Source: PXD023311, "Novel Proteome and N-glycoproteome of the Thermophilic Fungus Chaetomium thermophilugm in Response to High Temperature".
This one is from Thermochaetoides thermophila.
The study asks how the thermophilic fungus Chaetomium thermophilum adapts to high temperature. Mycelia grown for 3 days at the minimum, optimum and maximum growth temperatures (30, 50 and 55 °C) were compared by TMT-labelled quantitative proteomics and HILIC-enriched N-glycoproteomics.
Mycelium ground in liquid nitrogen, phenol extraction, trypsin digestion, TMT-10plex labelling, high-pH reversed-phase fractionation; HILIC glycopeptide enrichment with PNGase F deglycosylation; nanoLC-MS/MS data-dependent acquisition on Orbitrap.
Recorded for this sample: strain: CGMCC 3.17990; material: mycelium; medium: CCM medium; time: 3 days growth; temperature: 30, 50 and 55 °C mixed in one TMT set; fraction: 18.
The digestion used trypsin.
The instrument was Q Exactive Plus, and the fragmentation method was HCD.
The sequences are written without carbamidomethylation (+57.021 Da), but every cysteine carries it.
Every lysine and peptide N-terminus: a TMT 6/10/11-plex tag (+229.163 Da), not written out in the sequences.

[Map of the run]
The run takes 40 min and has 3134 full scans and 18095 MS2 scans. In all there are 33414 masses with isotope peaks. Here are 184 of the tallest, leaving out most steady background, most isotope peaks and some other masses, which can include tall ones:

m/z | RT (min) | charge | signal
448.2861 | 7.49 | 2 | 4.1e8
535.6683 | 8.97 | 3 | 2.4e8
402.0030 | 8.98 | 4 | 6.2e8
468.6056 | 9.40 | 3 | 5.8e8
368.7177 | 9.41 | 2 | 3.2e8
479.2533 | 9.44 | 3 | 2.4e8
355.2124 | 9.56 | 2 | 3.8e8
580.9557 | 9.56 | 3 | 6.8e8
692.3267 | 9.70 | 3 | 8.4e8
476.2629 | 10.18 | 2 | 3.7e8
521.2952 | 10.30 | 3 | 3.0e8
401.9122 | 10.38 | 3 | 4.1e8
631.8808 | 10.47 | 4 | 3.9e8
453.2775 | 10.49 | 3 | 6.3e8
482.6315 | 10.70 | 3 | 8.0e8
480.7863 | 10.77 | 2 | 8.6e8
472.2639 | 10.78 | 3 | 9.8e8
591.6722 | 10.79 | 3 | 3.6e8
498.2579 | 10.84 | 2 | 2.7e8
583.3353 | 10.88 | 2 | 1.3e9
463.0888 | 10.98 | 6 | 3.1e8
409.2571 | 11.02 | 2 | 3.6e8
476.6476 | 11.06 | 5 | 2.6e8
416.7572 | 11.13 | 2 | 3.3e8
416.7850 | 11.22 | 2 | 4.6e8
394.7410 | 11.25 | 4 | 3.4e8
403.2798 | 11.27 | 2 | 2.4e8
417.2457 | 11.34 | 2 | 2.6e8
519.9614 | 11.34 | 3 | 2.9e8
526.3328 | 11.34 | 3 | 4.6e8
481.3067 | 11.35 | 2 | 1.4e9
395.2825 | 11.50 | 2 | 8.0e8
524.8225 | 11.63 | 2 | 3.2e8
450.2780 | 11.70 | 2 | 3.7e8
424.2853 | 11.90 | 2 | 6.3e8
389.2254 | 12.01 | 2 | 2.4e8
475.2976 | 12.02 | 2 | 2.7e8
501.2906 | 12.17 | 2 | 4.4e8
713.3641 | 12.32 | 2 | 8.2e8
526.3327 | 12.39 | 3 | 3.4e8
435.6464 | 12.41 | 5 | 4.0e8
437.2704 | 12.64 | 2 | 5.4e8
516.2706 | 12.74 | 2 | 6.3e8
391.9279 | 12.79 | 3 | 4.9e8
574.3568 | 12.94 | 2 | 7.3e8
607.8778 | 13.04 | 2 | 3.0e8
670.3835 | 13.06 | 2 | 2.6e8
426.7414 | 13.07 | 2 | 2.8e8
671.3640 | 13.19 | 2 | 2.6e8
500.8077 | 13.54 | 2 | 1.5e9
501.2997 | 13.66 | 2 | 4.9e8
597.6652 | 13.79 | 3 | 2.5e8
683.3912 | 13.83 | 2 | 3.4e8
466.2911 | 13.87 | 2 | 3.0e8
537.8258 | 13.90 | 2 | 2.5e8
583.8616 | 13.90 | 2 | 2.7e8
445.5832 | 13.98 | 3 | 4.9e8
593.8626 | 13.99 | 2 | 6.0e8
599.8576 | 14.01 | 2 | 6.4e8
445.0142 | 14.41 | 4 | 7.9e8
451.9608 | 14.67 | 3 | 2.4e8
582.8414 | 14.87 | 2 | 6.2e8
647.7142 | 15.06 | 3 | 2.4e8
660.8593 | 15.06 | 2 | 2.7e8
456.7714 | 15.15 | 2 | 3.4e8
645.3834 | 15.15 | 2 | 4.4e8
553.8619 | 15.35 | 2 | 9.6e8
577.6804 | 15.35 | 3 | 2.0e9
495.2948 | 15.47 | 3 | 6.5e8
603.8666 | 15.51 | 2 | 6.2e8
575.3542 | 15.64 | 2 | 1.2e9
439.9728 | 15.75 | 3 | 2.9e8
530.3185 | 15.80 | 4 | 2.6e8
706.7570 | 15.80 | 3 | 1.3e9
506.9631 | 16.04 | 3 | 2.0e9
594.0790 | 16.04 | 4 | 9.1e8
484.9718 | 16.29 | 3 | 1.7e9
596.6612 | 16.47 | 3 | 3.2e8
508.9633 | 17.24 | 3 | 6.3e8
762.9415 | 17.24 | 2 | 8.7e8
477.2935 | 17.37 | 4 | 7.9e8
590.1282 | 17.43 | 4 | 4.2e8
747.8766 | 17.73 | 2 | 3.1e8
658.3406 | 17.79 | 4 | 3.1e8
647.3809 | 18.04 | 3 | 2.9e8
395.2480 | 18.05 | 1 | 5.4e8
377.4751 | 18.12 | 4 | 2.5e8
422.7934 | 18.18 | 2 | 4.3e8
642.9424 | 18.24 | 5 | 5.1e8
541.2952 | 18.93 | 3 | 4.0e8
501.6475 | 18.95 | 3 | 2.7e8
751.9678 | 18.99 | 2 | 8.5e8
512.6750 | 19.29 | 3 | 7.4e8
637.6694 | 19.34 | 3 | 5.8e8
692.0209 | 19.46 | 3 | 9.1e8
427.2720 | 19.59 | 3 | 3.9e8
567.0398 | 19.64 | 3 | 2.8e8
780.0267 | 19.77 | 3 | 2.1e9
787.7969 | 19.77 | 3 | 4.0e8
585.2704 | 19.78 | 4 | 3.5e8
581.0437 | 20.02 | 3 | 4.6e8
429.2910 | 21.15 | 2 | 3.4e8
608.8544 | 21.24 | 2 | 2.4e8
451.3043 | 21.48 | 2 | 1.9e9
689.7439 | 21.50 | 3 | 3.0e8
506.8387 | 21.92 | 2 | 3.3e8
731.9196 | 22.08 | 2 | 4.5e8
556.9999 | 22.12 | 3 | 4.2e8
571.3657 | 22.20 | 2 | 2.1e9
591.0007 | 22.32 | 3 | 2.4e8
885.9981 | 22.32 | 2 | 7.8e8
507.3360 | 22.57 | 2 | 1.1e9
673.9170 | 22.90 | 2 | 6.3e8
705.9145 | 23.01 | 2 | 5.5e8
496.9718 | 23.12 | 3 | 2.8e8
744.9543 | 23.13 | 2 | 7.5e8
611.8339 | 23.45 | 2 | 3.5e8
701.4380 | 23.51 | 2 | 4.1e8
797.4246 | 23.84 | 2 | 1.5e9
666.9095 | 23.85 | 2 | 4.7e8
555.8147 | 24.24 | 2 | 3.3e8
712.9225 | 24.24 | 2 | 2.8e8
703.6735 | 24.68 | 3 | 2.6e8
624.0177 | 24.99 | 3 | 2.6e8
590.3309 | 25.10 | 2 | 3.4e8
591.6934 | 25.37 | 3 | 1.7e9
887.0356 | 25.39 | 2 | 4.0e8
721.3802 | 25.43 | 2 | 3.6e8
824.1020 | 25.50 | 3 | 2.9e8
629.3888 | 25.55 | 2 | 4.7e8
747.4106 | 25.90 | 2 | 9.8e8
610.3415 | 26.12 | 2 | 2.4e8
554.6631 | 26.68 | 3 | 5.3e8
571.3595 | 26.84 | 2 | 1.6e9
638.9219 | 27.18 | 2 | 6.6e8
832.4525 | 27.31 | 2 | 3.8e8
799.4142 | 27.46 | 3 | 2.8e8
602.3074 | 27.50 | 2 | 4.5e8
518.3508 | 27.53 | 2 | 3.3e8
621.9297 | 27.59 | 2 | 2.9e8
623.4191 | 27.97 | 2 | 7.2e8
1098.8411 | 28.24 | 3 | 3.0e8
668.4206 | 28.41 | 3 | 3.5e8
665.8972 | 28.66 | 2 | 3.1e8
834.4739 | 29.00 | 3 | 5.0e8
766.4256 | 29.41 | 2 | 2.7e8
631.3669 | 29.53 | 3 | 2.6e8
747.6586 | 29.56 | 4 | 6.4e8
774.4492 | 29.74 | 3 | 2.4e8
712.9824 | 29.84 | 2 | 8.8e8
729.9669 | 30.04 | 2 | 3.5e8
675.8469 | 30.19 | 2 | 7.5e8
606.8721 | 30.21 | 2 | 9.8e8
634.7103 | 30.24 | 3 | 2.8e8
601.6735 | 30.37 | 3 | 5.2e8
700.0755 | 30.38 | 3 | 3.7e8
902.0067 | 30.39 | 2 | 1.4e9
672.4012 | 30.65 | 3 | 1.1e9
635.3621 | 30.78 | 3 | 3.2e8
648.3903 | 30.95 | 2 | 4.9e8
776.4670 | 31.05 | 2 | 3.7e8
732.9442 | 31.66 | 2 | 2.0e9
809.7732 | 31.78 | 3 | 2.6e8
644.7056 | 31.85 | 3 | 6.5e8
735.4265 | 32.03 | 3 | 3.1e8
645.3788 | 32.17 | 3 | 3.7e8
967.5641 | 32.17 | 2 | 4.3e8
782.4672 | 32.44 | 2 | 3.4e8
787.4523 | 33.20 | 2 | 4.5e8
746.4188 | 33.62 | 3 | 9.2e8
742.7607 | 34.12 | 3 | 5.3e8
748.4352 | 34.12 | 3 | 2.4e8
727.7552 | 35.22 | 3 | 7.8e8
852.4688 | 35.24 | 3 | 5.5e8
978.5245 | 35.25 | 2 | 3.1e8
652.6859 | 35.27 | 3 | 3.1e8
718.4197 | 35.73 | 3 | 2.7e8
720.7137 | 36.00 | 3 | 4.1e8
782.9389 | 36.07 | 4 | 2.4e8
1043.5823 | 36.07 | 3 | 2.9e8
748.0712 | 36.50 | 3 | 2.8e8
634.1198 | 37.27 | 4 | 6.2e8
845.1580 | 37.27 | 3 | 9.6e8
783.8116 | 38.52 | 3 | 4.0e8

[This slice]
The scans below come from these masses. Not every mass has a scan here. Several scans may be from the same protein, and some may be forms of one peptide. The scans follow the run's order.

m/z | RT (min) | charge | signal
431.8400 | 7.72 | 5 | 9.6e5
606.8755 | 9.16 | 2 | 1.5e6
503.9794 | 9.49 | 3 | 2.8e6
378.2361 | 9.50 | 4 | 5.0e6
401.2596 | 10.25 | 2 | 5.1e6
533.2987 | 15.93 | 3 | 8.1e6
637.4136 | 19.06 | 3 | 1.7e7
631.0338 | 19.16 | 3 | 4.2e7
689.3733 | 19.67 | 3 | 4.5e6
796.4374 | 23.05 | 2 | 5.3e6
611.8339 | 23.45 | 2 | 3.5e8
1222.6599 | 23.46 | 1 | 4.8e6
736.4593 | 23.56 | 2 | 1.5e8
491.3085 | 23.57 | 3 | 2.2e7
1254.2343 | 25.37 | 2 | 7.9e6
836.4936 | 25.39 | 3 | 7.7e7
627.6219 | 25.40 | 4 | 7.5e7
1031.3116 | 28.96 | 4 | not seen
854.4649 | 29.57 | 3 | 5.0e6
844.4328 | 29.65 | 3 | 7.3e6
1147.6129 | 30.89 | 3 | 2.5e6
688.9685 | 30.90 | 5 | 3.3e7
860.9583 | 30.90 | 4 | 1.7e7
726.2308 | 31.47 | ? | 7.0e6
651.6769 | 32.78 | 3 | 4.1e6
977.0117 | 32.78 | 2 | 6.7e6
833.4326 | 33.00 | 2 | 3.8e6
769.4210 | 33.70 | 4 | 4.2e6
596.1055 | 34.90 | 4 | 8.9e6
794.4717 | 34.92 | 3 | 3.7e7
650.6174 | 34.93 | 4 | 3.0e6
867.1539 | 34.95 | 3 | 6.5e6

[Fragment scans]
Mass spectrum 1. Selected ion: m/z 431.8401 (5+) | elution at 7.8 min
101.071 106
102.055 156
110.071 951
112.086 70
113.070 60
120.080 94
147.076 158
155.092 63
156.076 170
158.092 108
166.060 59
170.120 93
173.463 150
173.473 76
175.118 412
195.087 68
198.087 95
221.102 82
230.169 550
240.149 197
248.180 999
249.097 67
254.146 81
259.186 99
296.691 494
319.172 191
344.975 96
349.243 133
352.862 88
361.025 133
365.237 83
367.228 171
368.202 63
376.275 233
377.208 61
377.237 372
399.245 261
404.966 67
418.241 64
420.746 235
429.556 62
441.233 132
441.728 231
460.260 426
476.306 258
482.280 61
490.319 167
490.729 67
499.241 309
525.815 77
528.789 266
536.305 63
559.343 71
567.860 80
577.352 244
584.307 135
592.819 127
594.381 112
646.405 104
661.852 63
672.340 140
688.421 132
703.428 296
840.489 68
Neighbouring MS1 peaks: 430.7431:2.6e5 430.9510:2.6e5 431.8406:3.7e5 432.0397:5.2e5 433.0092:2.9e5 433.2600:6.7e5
Annotation: -
Peptide: no peptide assigned

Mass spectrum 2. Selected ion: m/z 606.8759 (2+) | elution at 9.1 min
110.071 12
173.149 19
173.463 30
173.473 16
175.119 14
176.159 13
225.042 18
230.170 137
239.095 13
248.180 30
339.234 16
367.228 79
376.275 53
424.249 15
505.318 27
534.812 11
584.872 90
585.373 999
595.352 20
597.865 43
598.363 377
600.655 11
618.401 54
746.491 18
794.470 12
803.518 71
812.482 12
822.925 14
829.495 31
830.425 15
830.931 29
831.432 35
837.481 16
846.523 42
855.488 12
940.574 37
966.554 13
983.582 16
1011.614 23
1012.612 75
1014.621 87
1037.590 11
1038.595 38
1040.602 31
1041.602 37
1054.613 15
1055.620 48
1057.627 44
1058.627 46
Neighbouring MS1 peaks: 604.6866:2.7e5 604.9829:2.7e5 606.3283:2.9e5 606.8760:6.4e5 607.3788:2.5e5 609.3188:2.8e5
Annotation: -
Peptide: unknown

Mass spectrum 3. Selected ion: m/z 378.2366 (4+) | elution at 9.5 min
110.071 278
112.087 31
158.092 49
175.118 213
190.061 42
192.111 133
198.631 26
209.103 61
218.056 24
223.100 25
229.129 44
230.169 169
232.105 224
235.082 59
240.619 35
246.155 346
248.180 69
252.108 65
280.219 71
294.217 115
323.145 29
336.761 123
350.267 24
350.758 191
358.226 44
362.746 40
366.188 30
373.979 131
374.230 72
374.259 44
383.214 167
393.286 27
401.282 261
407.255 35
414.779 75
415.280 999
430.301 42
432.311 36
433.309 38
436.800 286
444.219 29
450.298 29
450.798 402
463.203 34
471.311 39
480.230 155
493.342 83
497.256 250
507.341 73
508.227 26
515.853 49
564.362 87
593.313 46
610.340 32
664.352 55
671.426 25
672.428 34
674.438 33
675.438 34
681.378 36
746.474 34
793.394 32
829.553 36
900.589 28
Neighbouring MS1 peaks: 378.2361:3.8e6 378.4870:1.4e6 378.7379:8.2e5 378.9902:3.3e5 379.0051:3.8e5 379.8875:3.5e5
Annotation: Imm-H at 110.071, Imm-R-17 at 112.087, y1-17 at 158.092, y1 at 175.118, y3^2 at 192.111, internal HA at 209.103, y2-17 at 229.129, tag ion at 230.169, y4-17^2 at 240.619, y2 at 246.155, internal NH at 252.108, b1^2 at 294.217, internal NHA at 323.145, b2^2 at 350.758, y3-17 at 366.188, p-17^4 at 373.979, p-17^4+i at 374.230, y3 at 383.214, b3^2 at 415.280, b4^2 at 450.798, y4-17 at 480.230, y4 at 497.256, b5^2 at 507.341, b6^2 at 564.362, y5-17 at 593.313, y5 at 610.340, y6-17 at 664.352, y6 at 681.378, y7-17 at 793.394, b3 at 829.553, b4 at 900.589
Peptide: KIEAINHAR [99%]

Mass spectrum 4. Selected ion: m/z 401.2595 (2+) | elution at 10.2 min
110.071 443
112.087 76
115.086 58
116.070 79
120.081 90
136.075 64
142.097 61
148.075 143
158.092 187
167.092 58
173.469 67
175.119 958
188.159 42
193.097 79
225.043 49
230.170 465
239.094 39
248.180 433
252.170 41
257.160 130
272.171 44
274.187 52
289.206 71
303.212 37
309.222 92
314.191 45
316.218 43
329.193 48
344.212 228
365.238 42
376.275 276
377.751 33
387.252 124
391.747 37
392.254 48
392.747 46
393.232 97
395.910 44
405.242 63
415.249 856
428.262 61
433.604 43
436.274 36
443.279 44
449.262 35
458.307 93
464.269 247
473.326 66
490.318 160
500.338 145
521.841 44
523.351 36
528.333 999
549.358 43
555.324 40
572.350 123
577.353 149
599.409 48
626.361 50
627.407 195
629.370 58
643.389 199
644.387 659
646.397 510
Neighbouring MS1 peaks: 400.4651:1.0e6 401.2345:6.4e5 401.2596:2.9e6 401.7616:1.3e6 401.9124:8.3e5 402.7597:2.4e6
Annotation: -
Peptide: not identified

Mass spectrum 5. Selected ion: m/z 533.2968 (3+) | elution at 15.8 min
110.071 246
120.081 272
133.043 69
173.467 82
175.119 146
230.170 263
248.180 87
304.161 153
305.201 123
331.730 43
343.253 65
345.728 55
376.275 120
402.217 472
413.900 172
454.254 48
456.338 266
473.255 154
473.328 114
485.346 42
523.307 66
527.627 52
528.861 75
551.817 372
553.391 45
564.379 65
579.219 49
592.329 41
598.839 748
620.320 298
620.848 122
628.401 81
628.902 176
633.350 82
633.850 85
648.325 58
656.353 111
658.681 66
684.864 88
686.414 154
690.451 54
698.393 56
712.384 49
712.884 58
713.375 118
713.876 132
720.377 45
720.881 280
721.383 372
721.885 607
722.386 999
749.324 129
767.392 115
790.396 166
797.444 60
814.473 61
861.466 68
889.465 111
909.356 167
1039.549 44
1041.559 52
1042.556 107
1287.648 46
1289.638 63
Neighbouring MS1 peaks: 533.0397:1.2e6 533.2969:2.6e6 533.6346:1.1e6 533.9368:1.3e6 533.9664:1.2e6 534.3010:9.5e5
Annotation: Imm-F at 120.081, y1 at 175.119, tag ion at 230.170, b2 at 402.217, b3 at 473.255, p-17^3 at 527.627, a4 at 592.329, y8^2 at 598.839, b4 at 620.320, y9^2 at 656.353, y4-17 at 686.414, b9^2 at 712.384, b9^2+i at 712.884, b5 at 767.392, y5-17 at 814.473
Peptide: GN[Deamidated]AFFQGNKR [99%]

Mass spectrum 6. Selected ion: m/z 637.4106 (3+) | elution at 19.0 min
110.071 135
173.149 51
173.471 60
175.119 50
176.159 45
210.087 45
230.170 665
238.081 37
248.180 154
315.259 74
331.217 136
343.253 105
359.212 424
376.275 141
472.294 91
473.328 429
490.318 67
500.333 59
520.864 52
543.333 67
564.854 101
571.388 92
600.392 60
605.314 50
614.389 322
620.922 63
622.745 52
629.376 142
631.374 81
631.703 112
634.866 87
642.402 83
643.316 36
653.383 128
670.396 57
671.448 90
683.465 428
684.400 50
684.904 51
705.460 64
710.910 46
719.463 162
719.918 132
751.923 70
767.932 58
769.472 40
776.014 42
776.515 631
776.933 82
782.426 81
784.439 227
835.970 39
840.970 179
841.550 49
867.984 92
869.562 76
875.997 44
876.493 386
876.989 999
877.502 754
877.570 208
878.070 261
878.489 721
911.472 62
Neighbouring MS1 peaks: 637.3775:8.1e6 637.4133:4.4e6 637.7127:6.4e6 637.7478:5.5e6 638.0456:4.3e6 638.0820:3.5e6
Annotation: tag ion at 230.170, a1 at 331.217, b1 at 359.212, y1 at 376.275, y2 at 473.328, y5^2 at 520.864, y6^2 at 571.388, b7^2 at 614.389, y7^2 at 620.922, a4 at 642.402, b4 at 670.396, y8^2 at 671.448, y4 at 683.465, b9^2 at 719.463, y10^2 at 776.515, internal PITVTK at 869.562
Peptide: EPITVTKPLPK [99%]

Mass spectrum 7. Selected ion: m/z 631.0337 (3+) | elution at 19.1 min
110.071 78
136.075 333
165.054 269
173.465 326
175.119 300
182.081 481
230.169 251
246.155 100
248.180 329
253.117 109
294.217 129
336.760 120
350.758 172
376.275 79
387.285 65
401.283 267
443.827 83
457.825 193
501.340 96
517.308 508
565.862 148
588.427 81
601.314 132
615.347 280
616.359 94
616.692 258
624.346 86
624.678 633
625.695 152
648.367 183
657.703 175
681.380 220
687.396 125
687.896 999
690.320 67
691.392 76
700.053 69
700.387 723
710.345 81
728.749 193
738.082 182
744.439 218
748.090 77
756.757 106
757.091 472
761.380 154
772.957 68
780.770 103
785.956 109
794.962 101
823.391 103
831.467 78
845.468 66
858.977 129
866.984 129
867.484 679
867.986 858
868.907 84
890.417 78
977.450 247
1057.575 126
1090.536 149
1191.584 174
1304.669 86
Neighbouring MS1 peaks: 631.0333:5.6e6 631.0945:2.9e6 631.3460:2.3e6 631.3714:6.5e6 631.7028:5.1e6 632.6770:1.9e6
Annotation: y1 at 175.119, tag ion at 230.169, b1^2 at 294.217, b2^2 at 350.758, b3^2 at 401.283, b4^2 at 457.825, b5^2 at 501.340, y4 at 517.308, b6^2 at 565.862, b8^2 at 687.896, b9^2 at 744.439, y6 at 761.380, b10-18^2 at 785.956, b10^2 at 794.962, y7 at 890.417, y8 at 977.450, y9 at 1090.536, y10 at 1191.584, y11 at 1304.669
Peptide: KITLSEEDLTQR [99%]

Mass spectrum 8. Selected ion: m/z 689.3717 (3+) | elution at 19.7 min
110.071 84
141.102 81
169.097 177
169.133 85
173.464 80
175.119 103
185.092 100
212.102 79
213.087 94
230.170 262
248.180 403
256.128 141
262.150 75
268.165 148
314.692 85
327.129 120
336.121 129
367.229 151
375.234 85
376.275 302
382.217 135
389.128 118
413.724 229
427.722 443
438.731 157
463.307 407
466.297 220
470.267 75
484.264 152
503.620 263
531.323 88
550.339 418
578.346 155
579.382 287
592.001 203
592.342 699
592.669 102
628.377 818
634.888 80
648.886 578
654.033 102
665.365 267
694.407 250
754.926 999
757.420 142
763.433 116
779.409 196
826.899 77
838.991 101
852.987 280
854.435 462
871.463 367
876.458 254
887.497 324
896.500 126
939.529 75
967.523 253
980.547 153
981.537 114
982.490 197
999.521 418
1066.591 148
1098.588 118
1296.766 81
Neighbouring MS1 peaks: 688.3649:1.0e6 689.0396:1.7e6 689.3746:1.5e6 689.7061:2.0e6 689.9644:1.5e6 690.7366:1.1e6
Annotation: Imm-H at 110.071, y1 at 175.119, tag ion at 230.170, y2 at 262.150, y6^2 at 314.692, b1 at 367.229, y3 at 375.234, b5^2 at 427.722, b2 at 466.297, b6^2 at 484.264, y5 at 531.323, b3 at 579.382, y6 at 628.377, b4 at 694.407, y7 at 757.420, b5 at 854.435, y8 at 871.463, a6 at 939.529, b6 at 967.523, y9-17 at 982.490, y9 at 999.521, b7 at 1066.591, y10 at 1098.588
Peptide: HVLN[Deamidated]CLVQNEPGVLSR at M+1 [90%]

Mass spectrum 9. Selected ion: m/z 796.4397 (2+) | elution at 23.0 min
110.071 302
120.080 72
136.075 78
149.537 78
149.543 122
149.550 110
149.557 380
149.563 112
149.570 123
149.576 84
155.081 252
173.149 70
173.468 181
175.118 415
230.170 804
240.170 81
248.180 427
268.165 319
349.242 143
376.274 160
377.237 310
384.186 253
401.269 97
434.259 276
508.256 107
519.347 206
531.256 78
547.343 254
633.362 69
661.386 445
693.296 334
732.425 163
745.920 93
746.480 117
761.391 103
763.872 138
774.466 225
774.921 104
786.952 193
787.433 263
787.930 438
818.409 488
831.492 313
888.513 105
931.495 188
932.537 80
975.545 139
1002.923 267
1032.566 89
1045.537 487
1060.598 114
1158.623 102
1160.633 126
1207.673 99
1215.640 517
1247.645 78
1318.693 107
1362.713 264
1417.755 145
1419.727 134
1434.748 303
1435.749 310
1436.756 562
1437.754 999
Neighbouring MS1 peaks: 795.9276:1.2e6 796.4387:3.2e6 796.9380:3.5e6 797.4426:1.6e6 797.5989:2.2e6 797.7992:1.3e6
Annotation: Imm-F at 120.080, y1 at 175.118, tag ion at 230.170, a1 at 349.242, b1 at 377.237, b2 at 434.259, a3 at 519.347, b3 at 547.343, b4 at 661.386, a5 at 746.480, y8 at 761.391, b5 at 774.466, p-18^2 at 787.433, p-17^2 at 787.930, y9 at 818.409, b6 at 831.492, b7 at 888.513, y10 at 931.495, b8 at 975.545, b9 at 1032.566, y11 at 1045.537, y12 at 1158.623, b10 at 1160.633, y13 at 1215.640, b11 at 1247.645, b12 at 1318.693, b13 at 1417.755
Peptide: FGINIGGSGQSAVR [99%]

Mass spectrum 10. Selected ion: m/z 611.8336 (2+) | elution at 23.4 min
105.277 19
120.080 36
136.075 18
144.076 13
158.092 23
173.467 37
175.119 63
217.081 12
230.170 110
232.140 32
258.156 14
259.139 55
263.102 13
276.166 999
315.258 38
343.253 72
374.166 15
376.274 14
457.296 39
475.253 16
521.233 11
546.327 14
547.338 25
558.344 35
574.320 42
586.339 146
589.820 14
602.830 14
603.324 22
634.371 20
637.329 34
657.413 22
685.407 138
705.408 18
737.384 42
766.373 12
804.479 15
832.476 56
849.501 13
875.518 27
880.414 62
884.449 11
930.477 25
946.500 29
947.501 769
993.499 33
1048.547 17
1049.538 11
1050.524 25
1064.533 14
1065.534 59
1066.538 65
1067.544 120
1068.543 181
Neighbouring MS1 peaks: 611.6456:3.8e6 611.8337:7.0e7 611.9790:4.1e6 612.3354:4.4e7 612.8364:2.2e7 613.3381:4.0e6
Annotation: Imm-F at 120.080, y1-17 at 158.092, y1 at 175.119, internal DT at 217.081, tag ion at 230.170, y2-18 at 258.156, y2-17 at 259.139, internal FD at 263.102, y2 at 276.166, a1 at 315.258, b1 at 343.253, y3-17 at 374.166, b2 at 457.296, y4-17 at 521.233, a3 at 558.344, b3 at 586.339, p-18^2 at 602.830, p-17^2 at 603.324, y5 at 637.329, a4 at 657.413, b4 at 685.407, y6 at 766.373, a5 at 804.479, b5 at 832.476, y7 at 880.414, b6-17 at 930.477, b6 at 947.501, b7 at 1048.547
Peptide: LNEVFDTR [99%]

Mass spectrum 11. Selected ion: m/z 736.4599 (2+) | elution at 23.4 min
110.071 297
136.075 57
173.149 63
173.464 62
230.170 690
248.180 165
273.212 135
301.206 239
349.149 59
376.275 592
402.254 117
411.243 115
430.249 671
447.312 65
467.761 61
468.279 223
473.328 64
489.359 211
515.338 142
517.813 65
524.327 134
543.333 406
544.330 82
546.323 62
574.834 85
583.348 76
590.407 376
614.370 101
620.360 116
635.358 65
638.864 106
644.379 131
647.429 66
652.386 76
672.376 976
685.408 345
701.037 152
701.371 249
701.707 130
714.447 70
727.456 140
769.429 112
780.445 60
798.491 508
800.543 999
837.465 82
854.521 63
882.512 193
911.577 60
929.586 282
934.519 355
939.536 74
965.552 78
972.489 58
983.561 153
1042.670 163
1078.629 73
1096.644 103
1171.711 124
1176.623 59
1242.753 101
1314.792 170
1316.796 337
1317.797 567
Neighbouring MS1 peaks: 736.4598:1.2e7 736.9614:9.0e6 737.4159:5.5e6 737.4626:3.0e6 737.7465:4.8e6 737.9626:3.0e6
Annotation: tag ion at 230.170, a1 at 273.212, b1 at 301.206, y1 at 376.275, a2 at 402.254, b2 at 430.249, y2 at 489.359, a3 at 515.338, b3 at 543.333, y3 at 590.407, a4 at 644.379, b4 at 672.376, p-18^2 at 727.456, b5 at 769.429, y5 at 800.543, a6 at 854.521, b6 at 882.512, y6-18 at 911.577, y6 at 929.586, b7-18 at 965.552, b7 at 983.561, y7 at 1042.670, b8-18 at 1078.629, b8 at 1096.644, y8 at 1171.711
Peptide: AEIEPITIK [99%]

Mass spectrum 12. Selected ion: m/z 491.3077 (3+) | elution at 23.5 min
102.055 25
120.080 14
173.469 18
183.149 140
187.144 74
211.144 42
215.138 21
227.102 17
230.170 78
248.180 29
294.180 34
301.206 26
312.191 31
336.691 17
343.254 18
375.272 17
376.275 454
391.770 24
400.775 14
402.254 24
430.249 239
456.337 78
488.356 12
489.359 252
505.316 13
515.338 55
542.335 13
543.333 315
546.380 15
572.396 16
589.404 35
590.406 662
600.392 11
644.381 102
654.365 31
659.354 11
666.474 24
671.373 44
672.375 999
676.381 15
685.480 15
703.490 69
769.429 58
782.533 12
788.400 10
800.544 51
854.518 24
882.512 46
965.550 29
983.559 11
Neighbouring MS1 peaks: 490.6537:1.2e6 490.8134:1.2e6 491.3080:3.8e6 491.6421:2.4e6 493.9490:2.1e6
Same neutral mass as scan 11, at another charge and at about the same time. The peaks in common include that scan's b4, b5, b6, b7, y1, y2, y3 and y5.
Annotation: Imm-E at 102.055, internal PI-28 at 183.149, internal IT-28 at 187.144, internal PI at 211.144, internal IT at 215.138, internal EP at 227.102, tag ion at 230.170, internal PIT-18 at 294.180, b1 at 301.206, internal PIT at 312.191, y1 at 376.275, y5-18^2 at 391.770, y5^2 at 400.775, a2 at 402.254, b2 at 430.249, y2 at 489.359, a3 at 515.338, b3 at 543.333, y3-18 at 572.396, y3 at 590.406, a4 at 644.381, b4-18 at 654.365, b4 at 672.375, y4-18 at 685.480, y4 at 703.490, b5 at 769.429, y5-18 at 782.533, y5 at 800.544, a6 at 854.518, b6 at 882.512, b7-18 at 965.550, b7 at 983.559
Peptide: AEIEPITIK [99%]

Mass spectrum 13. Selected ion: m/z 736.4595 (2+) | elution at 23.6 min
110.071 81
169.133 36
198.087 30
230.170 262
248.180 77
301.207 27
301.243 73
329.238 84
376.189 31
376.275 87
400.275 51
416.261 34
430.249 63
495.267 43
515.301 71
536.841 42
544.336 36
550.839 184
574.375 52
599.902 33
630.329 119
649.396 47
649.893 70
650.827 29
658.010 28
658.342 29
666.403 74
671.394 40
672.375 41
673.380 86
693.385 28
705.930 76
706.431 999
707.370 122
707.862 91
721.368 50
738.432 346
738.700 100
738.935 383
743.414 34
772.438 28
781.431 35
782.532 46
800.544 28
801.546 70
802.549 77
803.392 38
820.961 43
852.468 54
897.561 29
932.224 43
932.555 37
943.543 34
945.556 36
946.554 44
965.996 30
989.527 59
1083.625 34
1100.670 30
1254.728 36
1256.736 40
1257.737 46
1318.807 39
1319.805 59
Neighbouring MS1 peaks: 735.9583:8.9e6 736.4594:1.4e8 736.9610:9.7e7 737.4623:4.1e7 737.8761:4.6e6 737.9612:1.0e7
The same precursor as scan 11 and at about the same time. The peaks in common include that scan's b1, b2, b4, y1 and y5.
Annotation: tag ion at 230.170, b1 at 301.207, y1 at 376.275, b2 at 430.249, b4 at 672.375, y5-18 at 782.532, y5 at 800.544
Peptide: AEIEPITIK [90%]

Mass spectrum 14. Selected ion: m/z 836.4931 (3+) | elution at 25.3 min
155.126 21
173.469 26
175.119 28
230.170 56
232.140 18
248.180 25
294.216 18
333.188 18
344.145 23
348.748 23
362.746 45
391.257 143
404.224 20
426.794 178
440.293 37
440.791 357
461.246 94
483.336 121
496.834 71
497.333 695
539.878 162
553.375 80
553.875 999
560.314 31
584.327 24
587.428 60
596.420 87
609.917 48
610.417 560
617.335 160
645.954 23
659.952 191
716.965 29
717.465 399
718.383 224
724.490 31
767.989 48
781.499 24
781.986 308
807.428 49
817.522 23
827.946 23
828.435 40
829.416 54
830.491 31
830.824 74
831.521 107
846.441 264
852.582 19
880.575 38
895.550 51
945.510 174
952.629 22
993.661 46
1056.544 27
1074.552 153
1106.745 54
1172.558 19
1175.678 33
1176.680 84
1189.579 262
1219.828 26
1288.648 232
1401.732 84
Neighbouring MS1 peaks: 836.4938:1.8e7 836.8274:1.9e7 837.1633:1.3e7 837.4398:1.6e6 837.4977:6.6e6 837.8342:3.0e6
Annotation: y1 at 175.119, tag ion at 230.170, y2 at 232.140, b1^2 at 294.216, y3 at 333.188, internal VDE at 344.145, b2^2 at 362.746, b3^2 at 391.257, y4 at 404.224, b4^2 at 440.791, y5 at 461.246, b5^2 at 497.333, b6^2 at 553.875, y6 at 560.314, b1 at 587.428, b7^2 at 610.417, y7 at 617.335, b8^2 at 659.952, b9^2 at 717.465, y8 at 718.383, b2 at 724.490, b10^2 at 781.986, y9-18 at 828.435, y9-17 at 829.416, p-18^3 at 830.491, p-17^3 at 830.824, b11^2 at 831.521, y9 at 846.441, a4 at 852.582, b4 at 880.575, b12^2 at 895.550, y10 at 945.510, b5 at 993.661, y11-18 at 1056.544, y11 at 1074.552, b6 at 1106.745, y12-17 at 1172.558, y12 at 1189.579, b7 at 1219.828, y13 at 1288.648, y14 at 1401.732
Peptide: KHGVLLIVDEVQTGVGATGR [99%]

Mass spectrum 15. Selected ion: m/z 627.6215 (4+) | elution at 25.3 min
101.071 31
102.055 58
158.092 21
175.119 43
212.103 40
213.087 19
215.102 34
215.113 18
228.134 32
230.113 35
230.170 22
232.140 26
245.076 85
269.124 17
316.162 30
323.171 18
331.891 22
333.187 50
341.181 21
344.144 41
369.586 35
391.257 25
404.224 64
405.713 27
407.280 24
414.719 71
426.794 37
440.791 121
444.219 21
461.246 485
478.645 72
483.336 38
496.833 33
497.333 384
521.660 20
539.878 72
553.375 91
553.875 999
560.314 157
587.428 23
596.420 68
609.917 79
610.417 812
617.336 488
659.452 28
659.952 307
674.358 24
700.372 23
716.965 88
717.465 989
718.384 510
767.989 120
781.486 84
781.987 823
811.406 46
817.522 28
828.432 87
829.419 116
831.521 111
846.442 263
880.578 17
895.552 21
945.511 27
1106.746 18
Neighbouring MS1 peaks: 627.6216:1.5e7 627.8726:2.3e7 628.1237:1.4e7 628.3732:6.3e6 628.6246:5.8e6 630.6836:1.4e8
The same neutral mass as scan 14, at another charge and at about the same time. The peaks in common include that scan's y3, y4, y5, y6, y7, y8, y9 and y10.
Annotation: Imm-Q at 101.071, Imm-E at 102.055, y1-17 at 158.092, y1 at 175.119, internal QT-18 at 212.103, internal VD at 215.102, y2-17 at 215.113, internal VQ at 228.134, internal QT at 230.113, tag ion at 230.170, y2 at 232.140, internal DE at 245.076, y3-17 at 316.162, b5^3 at 331.891, y3 at 333.187, internal VDE at 344.144, b6^3 at 369.586, b3^2 at 391.257, y4 at 404.224, b7^3 at 407.280, y9-18^2 at 414.719, b4^2 at 440.791, y5-17 at 444.219, y5 at 461.246, b9^3 at 478.645, b5^2 at 497.333, b10^3 at 521.660, b6^2 at 553.875, y6 at 560.314, b1 at 587.428, b7^2 at 610.417, y7 at 617.336, b8^2 at 659.952, y8-18 at 700.372, b9^2 at 717.465, y8 at 718.384, b10^2 at 781.987, y9-18 at 828.432, y9-17 at 829.419, b11^2 at 831.521, y9 at 846.442, b4 at 880.578, b12^2 at 895.552, y10 at 945.511, b6 at 1106.746
Peptide: KHGVLLIVDEVQTGVGATGR [99%]

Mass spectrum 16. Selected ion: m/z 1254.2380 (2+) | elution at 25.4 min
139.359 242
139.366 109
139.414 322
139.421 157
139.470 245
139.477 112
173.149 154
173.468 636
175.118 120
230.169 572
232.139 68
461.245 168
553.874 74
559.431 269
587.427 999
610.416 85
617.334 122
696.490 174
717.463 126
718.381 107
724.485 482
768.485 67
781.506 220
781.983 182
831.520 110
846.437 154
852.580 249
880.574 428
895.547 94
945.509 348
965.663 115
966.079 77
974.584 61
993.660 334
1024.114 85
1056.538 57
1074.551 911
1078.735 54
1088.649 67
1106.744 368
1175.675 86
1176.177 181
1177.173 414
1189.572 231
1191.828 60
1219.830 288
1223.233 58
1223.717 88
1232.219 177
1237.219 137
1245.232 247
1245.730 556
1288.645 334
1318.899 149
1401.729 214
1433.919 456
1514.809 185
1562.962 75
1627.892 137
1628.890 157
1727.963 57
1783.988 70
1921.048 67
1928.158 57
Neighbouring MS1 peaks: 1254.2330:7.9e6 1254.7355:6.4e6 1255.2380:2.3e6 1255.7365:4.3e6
Same neutral mass as scan 14, in a different charge state and at about the same time. Recurring here: scan 14's y7, y8, y9, y10, y11, y12, y13 and y14.
Annotation: y1 at 175.118, tag ion at 230.169, y2 at 232.139, y5 at 461.245, a1 at 559.431, b1 at 587.427, y7 at 617.334, a2 at 696.490, y8 at 718.381, b2 at 724.485, b3 at 781.506, b10^2 at 781.983, b11^2 at 831.520, y9 at 846.437, a4 at 852.580, b4 at 880.574, b12^2 at 895.547, y10 at 945.509, a5 at 965.663, b14-17^2 at 966.079, b14^2 at 974.584, b5 at 993.660, b15^2 at 1024.114, y11-18 at 1056.538, y11 at 1074.551, b6 at 1106.744, y12 at 1189.572, a7 at 1191.828, b7 at 1219.830, p-18^2 at 1245.232, p-17^2 at 1245.730, y13 at 1288.645, b8 at 1318.899, y14 at 1401.729, b9 at 1433.919, y15 at 1514.809, b10 at 1562.962, y16 at 1627.892, y16+i at 1628.890, y18 at 1783.988, y19 at 1921.048
Peptide: KHGVLLIVDEVQTGVGATGR [99%]

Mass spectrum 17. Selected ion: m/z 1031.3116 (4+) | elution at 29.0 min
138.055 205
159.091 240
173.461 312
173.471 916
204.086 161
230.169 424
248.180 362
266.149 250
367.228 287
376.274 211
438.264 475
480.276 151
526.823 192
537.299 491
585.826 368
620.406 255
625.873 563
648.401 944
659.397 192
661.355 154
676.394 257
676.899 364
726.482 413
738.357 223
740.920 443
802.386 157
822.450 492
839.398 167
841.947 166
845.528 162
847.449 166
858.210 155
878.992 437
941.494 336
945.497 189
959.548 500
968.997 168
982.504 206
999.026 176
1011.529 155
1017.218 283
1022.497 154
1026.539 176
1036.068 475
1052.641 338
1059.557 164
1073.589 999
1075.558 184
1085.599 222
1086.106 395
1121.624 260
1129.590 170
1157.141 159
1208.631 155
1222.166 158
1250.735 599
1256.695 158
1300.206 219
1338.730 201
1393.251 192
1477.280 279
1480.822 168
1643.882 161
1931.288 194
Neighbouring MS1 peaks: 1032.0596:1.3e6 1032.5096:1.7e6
Annotation: Imm-W at 159.091, tag ion at 230.169, internal PPA at 266.149, b1 at 367.228, b2 at 438.264, b7^2 at 480.276, y8^2 at 526.823, b8^2 at 537.299, b9^2 at 585.826, a4 at 620.406, y10^2 at 625.873, b4 at 648.401, b11-17^2 at 661.355, y11^2 at 676.394, y11^2+i at 676.899, y4 at 726.482, y12^2 at 740.920, y13^2 at 822.450, b14^2 at 841.947, y14^2 at 878.992, b16^2 at 941.494, b7 at 959.548, y27^3 at 1017.218, b18^2 at 1026.539, y17^2 at 1036.068, y8 at 1052.641, b8 at 1073.589, y18^2 at 1085.599, y18^2+i at 1086.106, y10 at 1250.735, b11 at 1338.730, y12 at 1480.822, y13 at 1643.882
Peptide: HAPLPVDNPPAWSAQAAVSNILYETPTPSAAPPKR [99%]

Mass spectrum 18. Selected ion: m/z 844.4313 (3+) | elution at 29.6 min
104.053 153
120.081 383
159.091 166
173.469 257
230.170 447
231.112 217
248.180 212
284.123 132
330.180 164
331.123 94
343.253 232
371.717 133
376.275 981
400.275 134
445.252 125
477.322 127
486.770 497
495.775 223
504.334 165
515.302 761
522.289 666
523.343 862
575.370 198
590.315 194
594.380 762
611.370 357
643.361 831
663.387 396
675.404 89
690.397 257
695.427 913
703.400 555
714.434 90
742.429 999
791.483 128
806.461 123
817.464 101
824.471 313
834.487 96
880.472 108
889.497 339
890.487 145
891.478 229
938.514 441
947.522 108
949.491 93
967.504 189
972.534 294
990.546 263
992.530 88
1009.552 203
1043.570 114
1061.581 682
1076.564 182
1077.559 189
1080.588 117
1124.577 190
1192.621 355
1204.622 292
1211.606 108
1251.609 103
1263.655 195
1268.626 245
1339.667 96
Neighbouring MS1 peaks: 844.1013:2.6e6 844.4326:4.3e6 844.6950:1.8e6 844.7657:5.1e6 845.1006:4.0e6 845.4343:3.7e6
Annotation: Imm-M at 104.053, Imm-F at 120.081, tag ion at 230.170, internal AGSD at 331.123, y1 at 376.275, b2 at 400.275, b3 at 515.302, y2 at 523.343, y3 at 594.380, b4 at 643.361, y4 at 695.427, a5 at 714.434, b5 at 742.429, y5-18 at 806.461, y5 at 824.471, b6 at 889.497, y6 at 938.514, b7-18 at 972.534, b7 at 990.546, y7-17 at 992.530, y7 at 1009.552, b8-18 at 1043.570, b8 at 1061.581, y8 at 1124.577, b9 at 1192.621, y9 at 1211.606, y10-17 at 1251.609, b10 at 1263.655, y10 at 1268.626, y11 at 1339.667
Peptide: GLN[Deamidated]QVFTAMAGSDANETAFK [98%]

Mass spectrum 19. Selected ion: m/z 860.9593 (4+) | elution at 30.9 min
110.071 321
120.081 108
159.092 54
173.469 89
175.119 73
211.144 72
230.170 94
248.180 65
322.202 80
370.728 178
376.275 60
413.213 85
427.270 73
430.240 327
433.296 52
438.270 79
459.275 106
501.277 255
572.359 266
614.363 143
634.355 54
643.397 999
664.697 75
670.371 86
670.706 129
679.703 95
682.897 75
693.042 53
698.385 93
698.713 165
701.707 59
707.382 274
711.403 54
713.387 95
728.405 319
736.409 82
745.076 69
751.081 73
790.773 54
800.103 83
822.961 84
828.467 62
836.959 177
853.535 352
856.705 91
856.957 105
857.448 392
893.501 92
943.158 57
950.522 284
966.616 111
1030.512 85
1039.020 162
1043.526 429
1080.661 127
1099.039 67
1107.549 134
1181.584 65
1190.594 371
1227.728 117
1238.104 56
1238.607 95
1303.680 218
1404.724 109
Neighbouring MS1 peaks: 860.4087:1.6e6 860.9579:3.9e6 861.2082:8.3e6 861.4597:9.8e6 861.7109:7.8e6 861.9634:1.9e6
Annotation: Imm-H at 110.071, Imm-F at 120.081, Imm-W at 159.092, y1 at 175.119, internal PL at 211.144, tag ion at 230.170, y4-17 at 413.213, y4 at 430.240, internal PLLN at 438.270, b3 at 459.275, y5 at 501.277, b4 at 572.359, y6 at 614.363, b5 at 643.397, b18^3 at 679.703, b11^2 at 682.897, b12^2 at 711.403, b19^3 at 713.387, y7 at 728.405, b20^3 at 751.081, b21^3 at 800.103, b15^2 at 836.959, b7 at 853.535, p-17^4 at 856.705, p-17^4+i at 856.957, y8 at 857.448, b16^2 at 893.501, b24^3 at 943.158, b17^2 at 950.522, b8 at 966.616, y19-17^2 at 1030.512, y19^2 at 1039.020, y9 at 1043.526, b9 at 1080.661, y20-17^2 at 1099.039, y20^2 at 1107.549, y10 at 1190.594, b10 at 1227.728, y22^2 at 1238.104, y22^2+i at 1238.607, y11 at 1303.680, y12 at 1404.724
Peptide: AASLAPLLNFHGGGHLNHTLFWENLAPASR [99%]

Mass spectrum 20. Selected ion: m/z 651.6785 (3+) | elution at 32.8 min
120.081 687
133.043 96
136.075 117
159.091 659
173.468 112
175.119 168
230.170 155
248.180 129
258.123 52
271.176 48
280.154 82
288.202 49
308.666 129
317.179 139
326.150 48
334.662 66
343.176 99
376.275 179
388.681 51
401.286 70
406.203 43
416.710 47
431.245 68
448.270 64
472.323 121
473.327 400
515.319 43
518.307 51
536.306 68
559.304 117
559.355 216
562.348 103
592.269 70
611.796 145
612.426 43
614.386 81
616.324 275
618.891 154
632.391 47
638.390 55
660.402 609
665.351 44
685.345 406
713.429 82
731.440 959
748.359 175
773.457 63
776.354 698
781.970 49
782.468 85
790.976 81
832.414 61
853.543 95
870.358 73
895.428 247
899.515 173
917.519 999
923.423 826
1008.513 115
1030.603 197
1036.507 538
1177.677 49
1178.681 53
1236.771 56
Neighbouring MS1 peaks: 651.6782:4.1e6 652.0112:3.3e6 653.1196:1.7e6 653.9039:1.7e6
Annotation: Imm-F at 120.081, Imm-C(cam) at 133.043, Imm-W at 159.091, y1 at 175.119, tag ion at 230.170, internal WA at 258.123, y2-17 at 271.176, y2 at 288.202, y3 at 401.286, b2 at 431.245, y4 at 472.323, b3 at 559.304, y5 at 559.355, b4 at 616.324, y6 at 660.402, y7-18 at 713.429, y7 at 731.440, a5 at 748.359, b5 at 776.354, a6 at 895.428, y8-18 at 899.515, y8 at 917.519, b6 at 923.423, a7 at 1008.513, y9 at 1030.603, b7 at 1036.507, y10 at 1177.677, y10+i at 1178.681
Peptide: SNQGCFLWATSAILR [99%]

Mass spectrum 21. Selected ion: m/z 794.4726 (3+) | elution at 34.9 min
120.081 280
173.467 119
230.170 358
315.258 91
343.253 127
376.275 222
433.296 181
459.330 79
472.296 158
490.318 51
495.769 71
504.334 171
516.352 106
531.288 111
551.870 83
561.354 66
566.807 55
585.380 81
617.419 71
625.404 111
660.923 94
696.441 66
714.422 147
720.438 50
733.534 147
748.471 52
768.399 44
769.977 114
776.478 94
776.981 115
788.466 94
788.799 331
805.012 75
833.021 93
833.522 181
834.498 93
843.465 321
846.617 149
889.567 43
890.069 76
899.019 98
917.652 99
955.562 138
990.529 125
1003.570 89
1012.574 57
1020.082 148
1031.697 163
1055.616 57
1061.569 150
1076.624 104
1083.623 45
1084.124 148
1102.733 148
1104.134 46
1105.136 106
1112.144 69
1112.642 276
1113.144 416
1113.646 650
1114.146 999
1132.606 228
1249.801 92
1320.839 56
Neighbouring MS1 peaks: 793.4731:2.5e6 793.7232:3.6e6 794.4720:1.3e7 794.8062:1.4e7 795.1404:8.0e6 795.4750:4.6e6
Annotation: Imm-F at 120.081, tag ion at 230.170, a1 at 315.258, b1 at 343.253, y1 at 376.275, y4^2 at 459.330, b2 at 472.296, y5^2 at 516.352, y6^2 at 551.870, b3 at 585.380, y7^2 at 625.404, y8^2 at 660.923, y9^2 at 696.441, b4 at 714.422, y2 at 733.534, y10^2 at 769.977, p-18^3 at 788.466, p-17^3 at 788.799, y11^2 at 834.498, b5 at 843.465, y3 at 846.617, y12^2 at 899.019, y4 at 917.652, y13^2 at 955.562, b6 at 990.529, b14^2 at 1003.570, y14^2 at 1020.082, y5 at 1031.697, b7 at 1061.569, y6 at 1102.733, b8 at 1132.606, y7 at 1249.801, y8 at 1320.839
Peptide: IELEEFAAFANALKK [99%]

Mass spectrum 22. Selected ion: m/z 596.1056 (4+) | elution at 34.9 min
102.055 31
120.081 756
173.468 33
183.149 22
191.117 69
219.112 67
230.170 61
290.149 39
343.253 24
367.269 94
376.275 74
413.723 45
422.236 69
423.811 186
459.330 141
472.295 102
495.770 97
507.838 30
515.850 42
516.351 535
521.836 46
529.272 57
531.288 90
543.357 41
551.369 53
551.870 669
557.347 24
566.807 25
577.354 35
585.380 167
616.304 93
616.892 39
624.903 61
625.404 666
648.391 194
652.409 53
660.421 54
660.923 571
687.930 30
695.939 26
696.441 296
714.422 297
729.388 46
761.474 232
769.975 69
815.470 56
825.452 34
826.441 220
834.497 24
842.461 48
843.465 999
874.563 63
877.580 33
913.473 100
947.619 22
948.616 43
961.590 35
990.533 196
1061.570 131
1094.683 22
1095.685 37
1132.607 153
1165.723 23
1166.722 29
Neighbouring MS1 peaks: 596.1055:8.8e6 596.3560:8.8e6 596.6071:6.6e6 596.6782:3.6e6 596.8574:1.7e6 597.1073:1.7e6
Same neutral mass as scan 21, in a different charge state and at about the same time. Shared peaks include scan 21's y4^2, y5^2, y6^2, y7^2, y8^2, y9^2, y10^2 and y11^2.
Annotation: Imm-E at 102.055, Imm-F at 120.081, internal FA-28 at 191.117, internal FA at 219.112, tag ion at 230.170, internal FAA at 290.149, b1 at 343.253, y2^2 at 367.269, y1 at 376.275, y3^2 at 423.811, y4^2 at 459.330, b2 at 472.295, y5-17^2 at 507.838, y5^2 at 516.351, y6-17^2 at 543.357, y6^2 at 551.870, b3 at 585.380, y7-17^2 at 616.892, y7^2 at 625.404, y8-17^2 at 652.409, y8^2 at 660.923, y9-17^2 at 687.930, y9^2 at 696.441, b4 at 714.422, y10^2 at 769.975, a5 at 815.470, b5-18 at 825.452, y11^2 at 834.497, b5 at 843.465, b6 at 990.533, b7 at 1061.570, b8 at 1132.607
Peptide: IELEEFAAFANALKK [99%]
Apparently also in the isolation window: SIFALLSPLSPEQR [z=3] - y4 at 529.272, b3 at 577.354, y5 at 616.304, b4 at 648.391, y6 at 729.388, b5 at 761.474, y7 at 826.441, b6 at 874.563, y8 at 913.473, b7 at 961.590

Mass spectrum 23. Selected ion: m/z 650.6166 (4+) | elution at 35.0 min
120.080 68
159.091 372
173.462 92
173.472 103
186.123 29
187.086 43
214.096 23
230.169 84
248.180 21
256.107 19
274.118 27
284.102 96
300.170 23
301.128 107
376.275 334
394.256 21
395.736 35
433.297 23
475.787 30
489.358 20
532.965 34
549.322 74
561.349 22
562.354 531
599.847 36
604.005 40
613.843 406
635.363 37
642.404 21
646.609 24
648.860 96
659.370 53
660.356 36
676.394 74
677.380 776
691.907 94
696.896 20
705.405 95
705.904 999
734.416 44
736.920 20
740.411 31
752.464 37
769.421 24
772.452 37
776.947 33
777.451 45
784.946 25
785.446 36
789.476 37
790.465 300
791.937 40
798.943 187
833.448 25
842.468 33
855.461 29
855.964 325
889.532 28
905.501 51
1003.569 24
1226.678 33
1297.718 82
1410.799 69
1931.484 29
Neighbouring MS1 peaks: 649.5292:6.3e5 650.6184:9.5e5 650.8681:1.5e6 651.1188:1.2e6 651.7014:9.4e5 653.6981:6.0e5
Annotation: Imm-F at 120.080, Imm-W at 159.091, tag ion at 230.169, internal IW at 300.170, internal WN at 301.128, y1 at 376.275, b3^2 at 394.256, y4^2 at 395.736, b4^2 at 475.787, b5^2 at 549.322, y2 at 562.354, b6^2 at 613.843, y3-18 at 659.370, y3-17 at 660.356, y3 at 677.380, b8-18^2 at 696.896, b8^2 at 705.904, y4-18 at 772.452, y4 at 790.465, b9^2 at 798.943, b10^2 at 855.964, y5 at 889.532, b11^2 at 905.501, y6 at 1003.569, b6 at 1226.678, b7 at 1297.718, b8 at 1410.799
Peptide: KAEYFEAIWNVIN[Deamidated]WK [99%]

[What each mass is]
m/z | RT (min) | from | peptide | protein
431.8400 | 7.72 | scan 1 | unassigned | -
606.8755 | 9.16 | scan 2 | unassigned | -
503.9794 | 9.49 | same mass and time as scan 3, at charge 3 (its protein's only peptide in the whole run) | KIEAINHAR | Protein FYV10 (G0S679) (rests on one peptide)
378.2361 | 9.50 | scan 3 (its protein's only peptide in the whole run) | KIEAINHAR | Protein FYV10 (G0S679) (rests on one peptide)
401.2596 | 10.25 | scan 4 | unassigned | -
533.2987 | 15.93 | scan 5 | GN[Deamidated]AFFQGNKR | 1,3-beta-glucanosyltransferase (G0S6S8)
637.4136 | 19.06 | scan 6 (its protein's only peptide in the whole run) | EPITVTKPLPK | Letm1 RBD domain-containing protein (G0SHU7) (rests on one peptide)
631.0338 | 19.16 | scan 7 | KITLSEEDLTQR | Putative mRNA transport regulator (Mtr10) protein (G0S8J1)
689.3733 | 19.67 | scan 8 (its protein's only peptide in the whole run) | HVLN[Deamidated]CLVQNEPGVLSR at M+1 | Acetolactate synthase small subunit-like protein (G0S046) (rests on one peptide)
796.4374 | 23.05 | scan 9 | FGINIGGSGQSAVR | 4-aminobutyrate aminotransferase (G0S677)
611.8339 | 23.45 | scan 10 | LNEVFDTR | 4-aminobutyrate aminotransferase (G0S677)
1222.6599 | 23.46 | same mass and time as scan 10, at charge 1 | LNEVFDTR | 4-aminobutyrate aminotransferase (G0S677)
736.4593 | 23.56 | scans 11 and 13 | AEIEPITIK | 1,3-beta-glucanosyltransferase (G0S6S8)
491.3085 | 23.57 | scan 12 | AEIEPITIK | 1,3-beta-glucanosyltransferase (G0S6S8)
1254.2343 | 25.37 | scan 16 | KHGVLLIVDEVQTGVGATGR | 4-aminobutyrate aminotransferase (G0S677)
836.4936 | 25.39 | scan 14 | KHGVLLIVDEVQTGVGATGR | 4-aminobutyrate aminotransferase (G0S677)
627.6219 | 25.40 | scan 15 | KHGVLLIVDEVQTGVGATGR | 4-aminobutyrate aminotransferase (G0S677)
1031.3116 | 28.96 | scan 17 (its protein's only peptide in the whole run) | HAPLPVDNPPAWSAQAAVSNILYETPTPSAAPPKR | Acetolactate synthase small subunit-like protein (G0S046) (rests on one peptide)
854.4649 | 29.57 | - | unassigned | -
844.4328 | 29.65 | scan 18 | GLN[Deamidated]QVFTAMAGSDANETAFK | 4-aminobutyrate aminotransferase (G0S677)
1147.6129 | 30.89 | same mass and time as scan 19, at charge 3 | AASLAPLLNFHGGGHLNHTLFWENLAPASR | Superoxide dismutase (G0S339)
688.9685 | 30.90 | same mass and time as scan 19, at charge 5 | AASLAPLLNFHGGGHLNHTLFWENLAPASR | Superoxide dismutase (G0S339)
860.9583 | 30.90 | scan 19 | AASLAPLLNFHGGGHLNHTLFWENLAPASR | Superoxide dismutase (G0S339)
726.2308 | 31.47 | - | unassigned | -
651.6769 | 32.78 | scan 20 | SNQGCFLWATSAILR | Putative mRNA transport regulator (Mtr10) protein (G0S8J1)
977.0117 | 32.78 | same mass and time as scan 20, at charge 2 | SNQGCFLWATSAILR | Putative mRNA transport regulator (Mtr10) protein (G0S8J1)
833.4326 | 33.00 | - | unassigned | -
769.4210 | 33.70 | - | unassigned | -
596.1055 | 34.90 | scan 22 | IELEEFAAFANALKK | 1,3-beta-glucanosyltransferase (G0S6S8)
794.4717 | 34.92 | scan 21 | IELEEFAAFANALKK | 1,3-beta-glucanosyltransferase (G0S6S8)
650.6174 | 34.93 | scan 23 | KAEYFEAIWNVIN[Deamidated]WK | Superoxide dismutase (G0S339)
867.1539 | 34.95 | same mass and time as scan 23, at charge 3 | KAEYFEAIWNVIN[Deamidated]WK | Superoxide dismutase (G0S339)

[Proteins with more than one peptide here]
- Scans 5, 11, 12, 13, 21 and 22: 3 peptides of 1,3-beta-glucanosyltransferase (CTHT_0035460, G0S6S8, Chaetomium thermophilum). These scans cover residues 30-48 and 324-338 of its 453 residues.
- Scans 7 and 20: 2 peptides of Putative mRNA transport regulator (Mtr10) protein (CTHT_0038270, G0S8J1, Chaetomium thermophilum). These scans cover residues 163-174 and 694-708 of its 954 residues.
- Scans 8 and 17: 2 peptides of Acetolactate synthase small subunit-like protein (CTHT_0008710, G0S046, Chaetomium thermophilum). These scans cover residues 53-103 of its 325 residues.
- Scans 9, 10, 14, 15, 16 and 18: 4 peptides of 4-aminobutyrate aminotransferase (CTHT_0025770, G0S677, Chaetomium thermophilum). These scans cover residues 70-77, 162-181, 325-344 and 467-480 of its 506 residues.
- Scans 19 and 23: 2 peptides of Superoxide dismutase (CTHT_0019550, G0S339, Chaetomium thermophilum). These scans cover residues 87-116 and 204-218 of its 227 residues.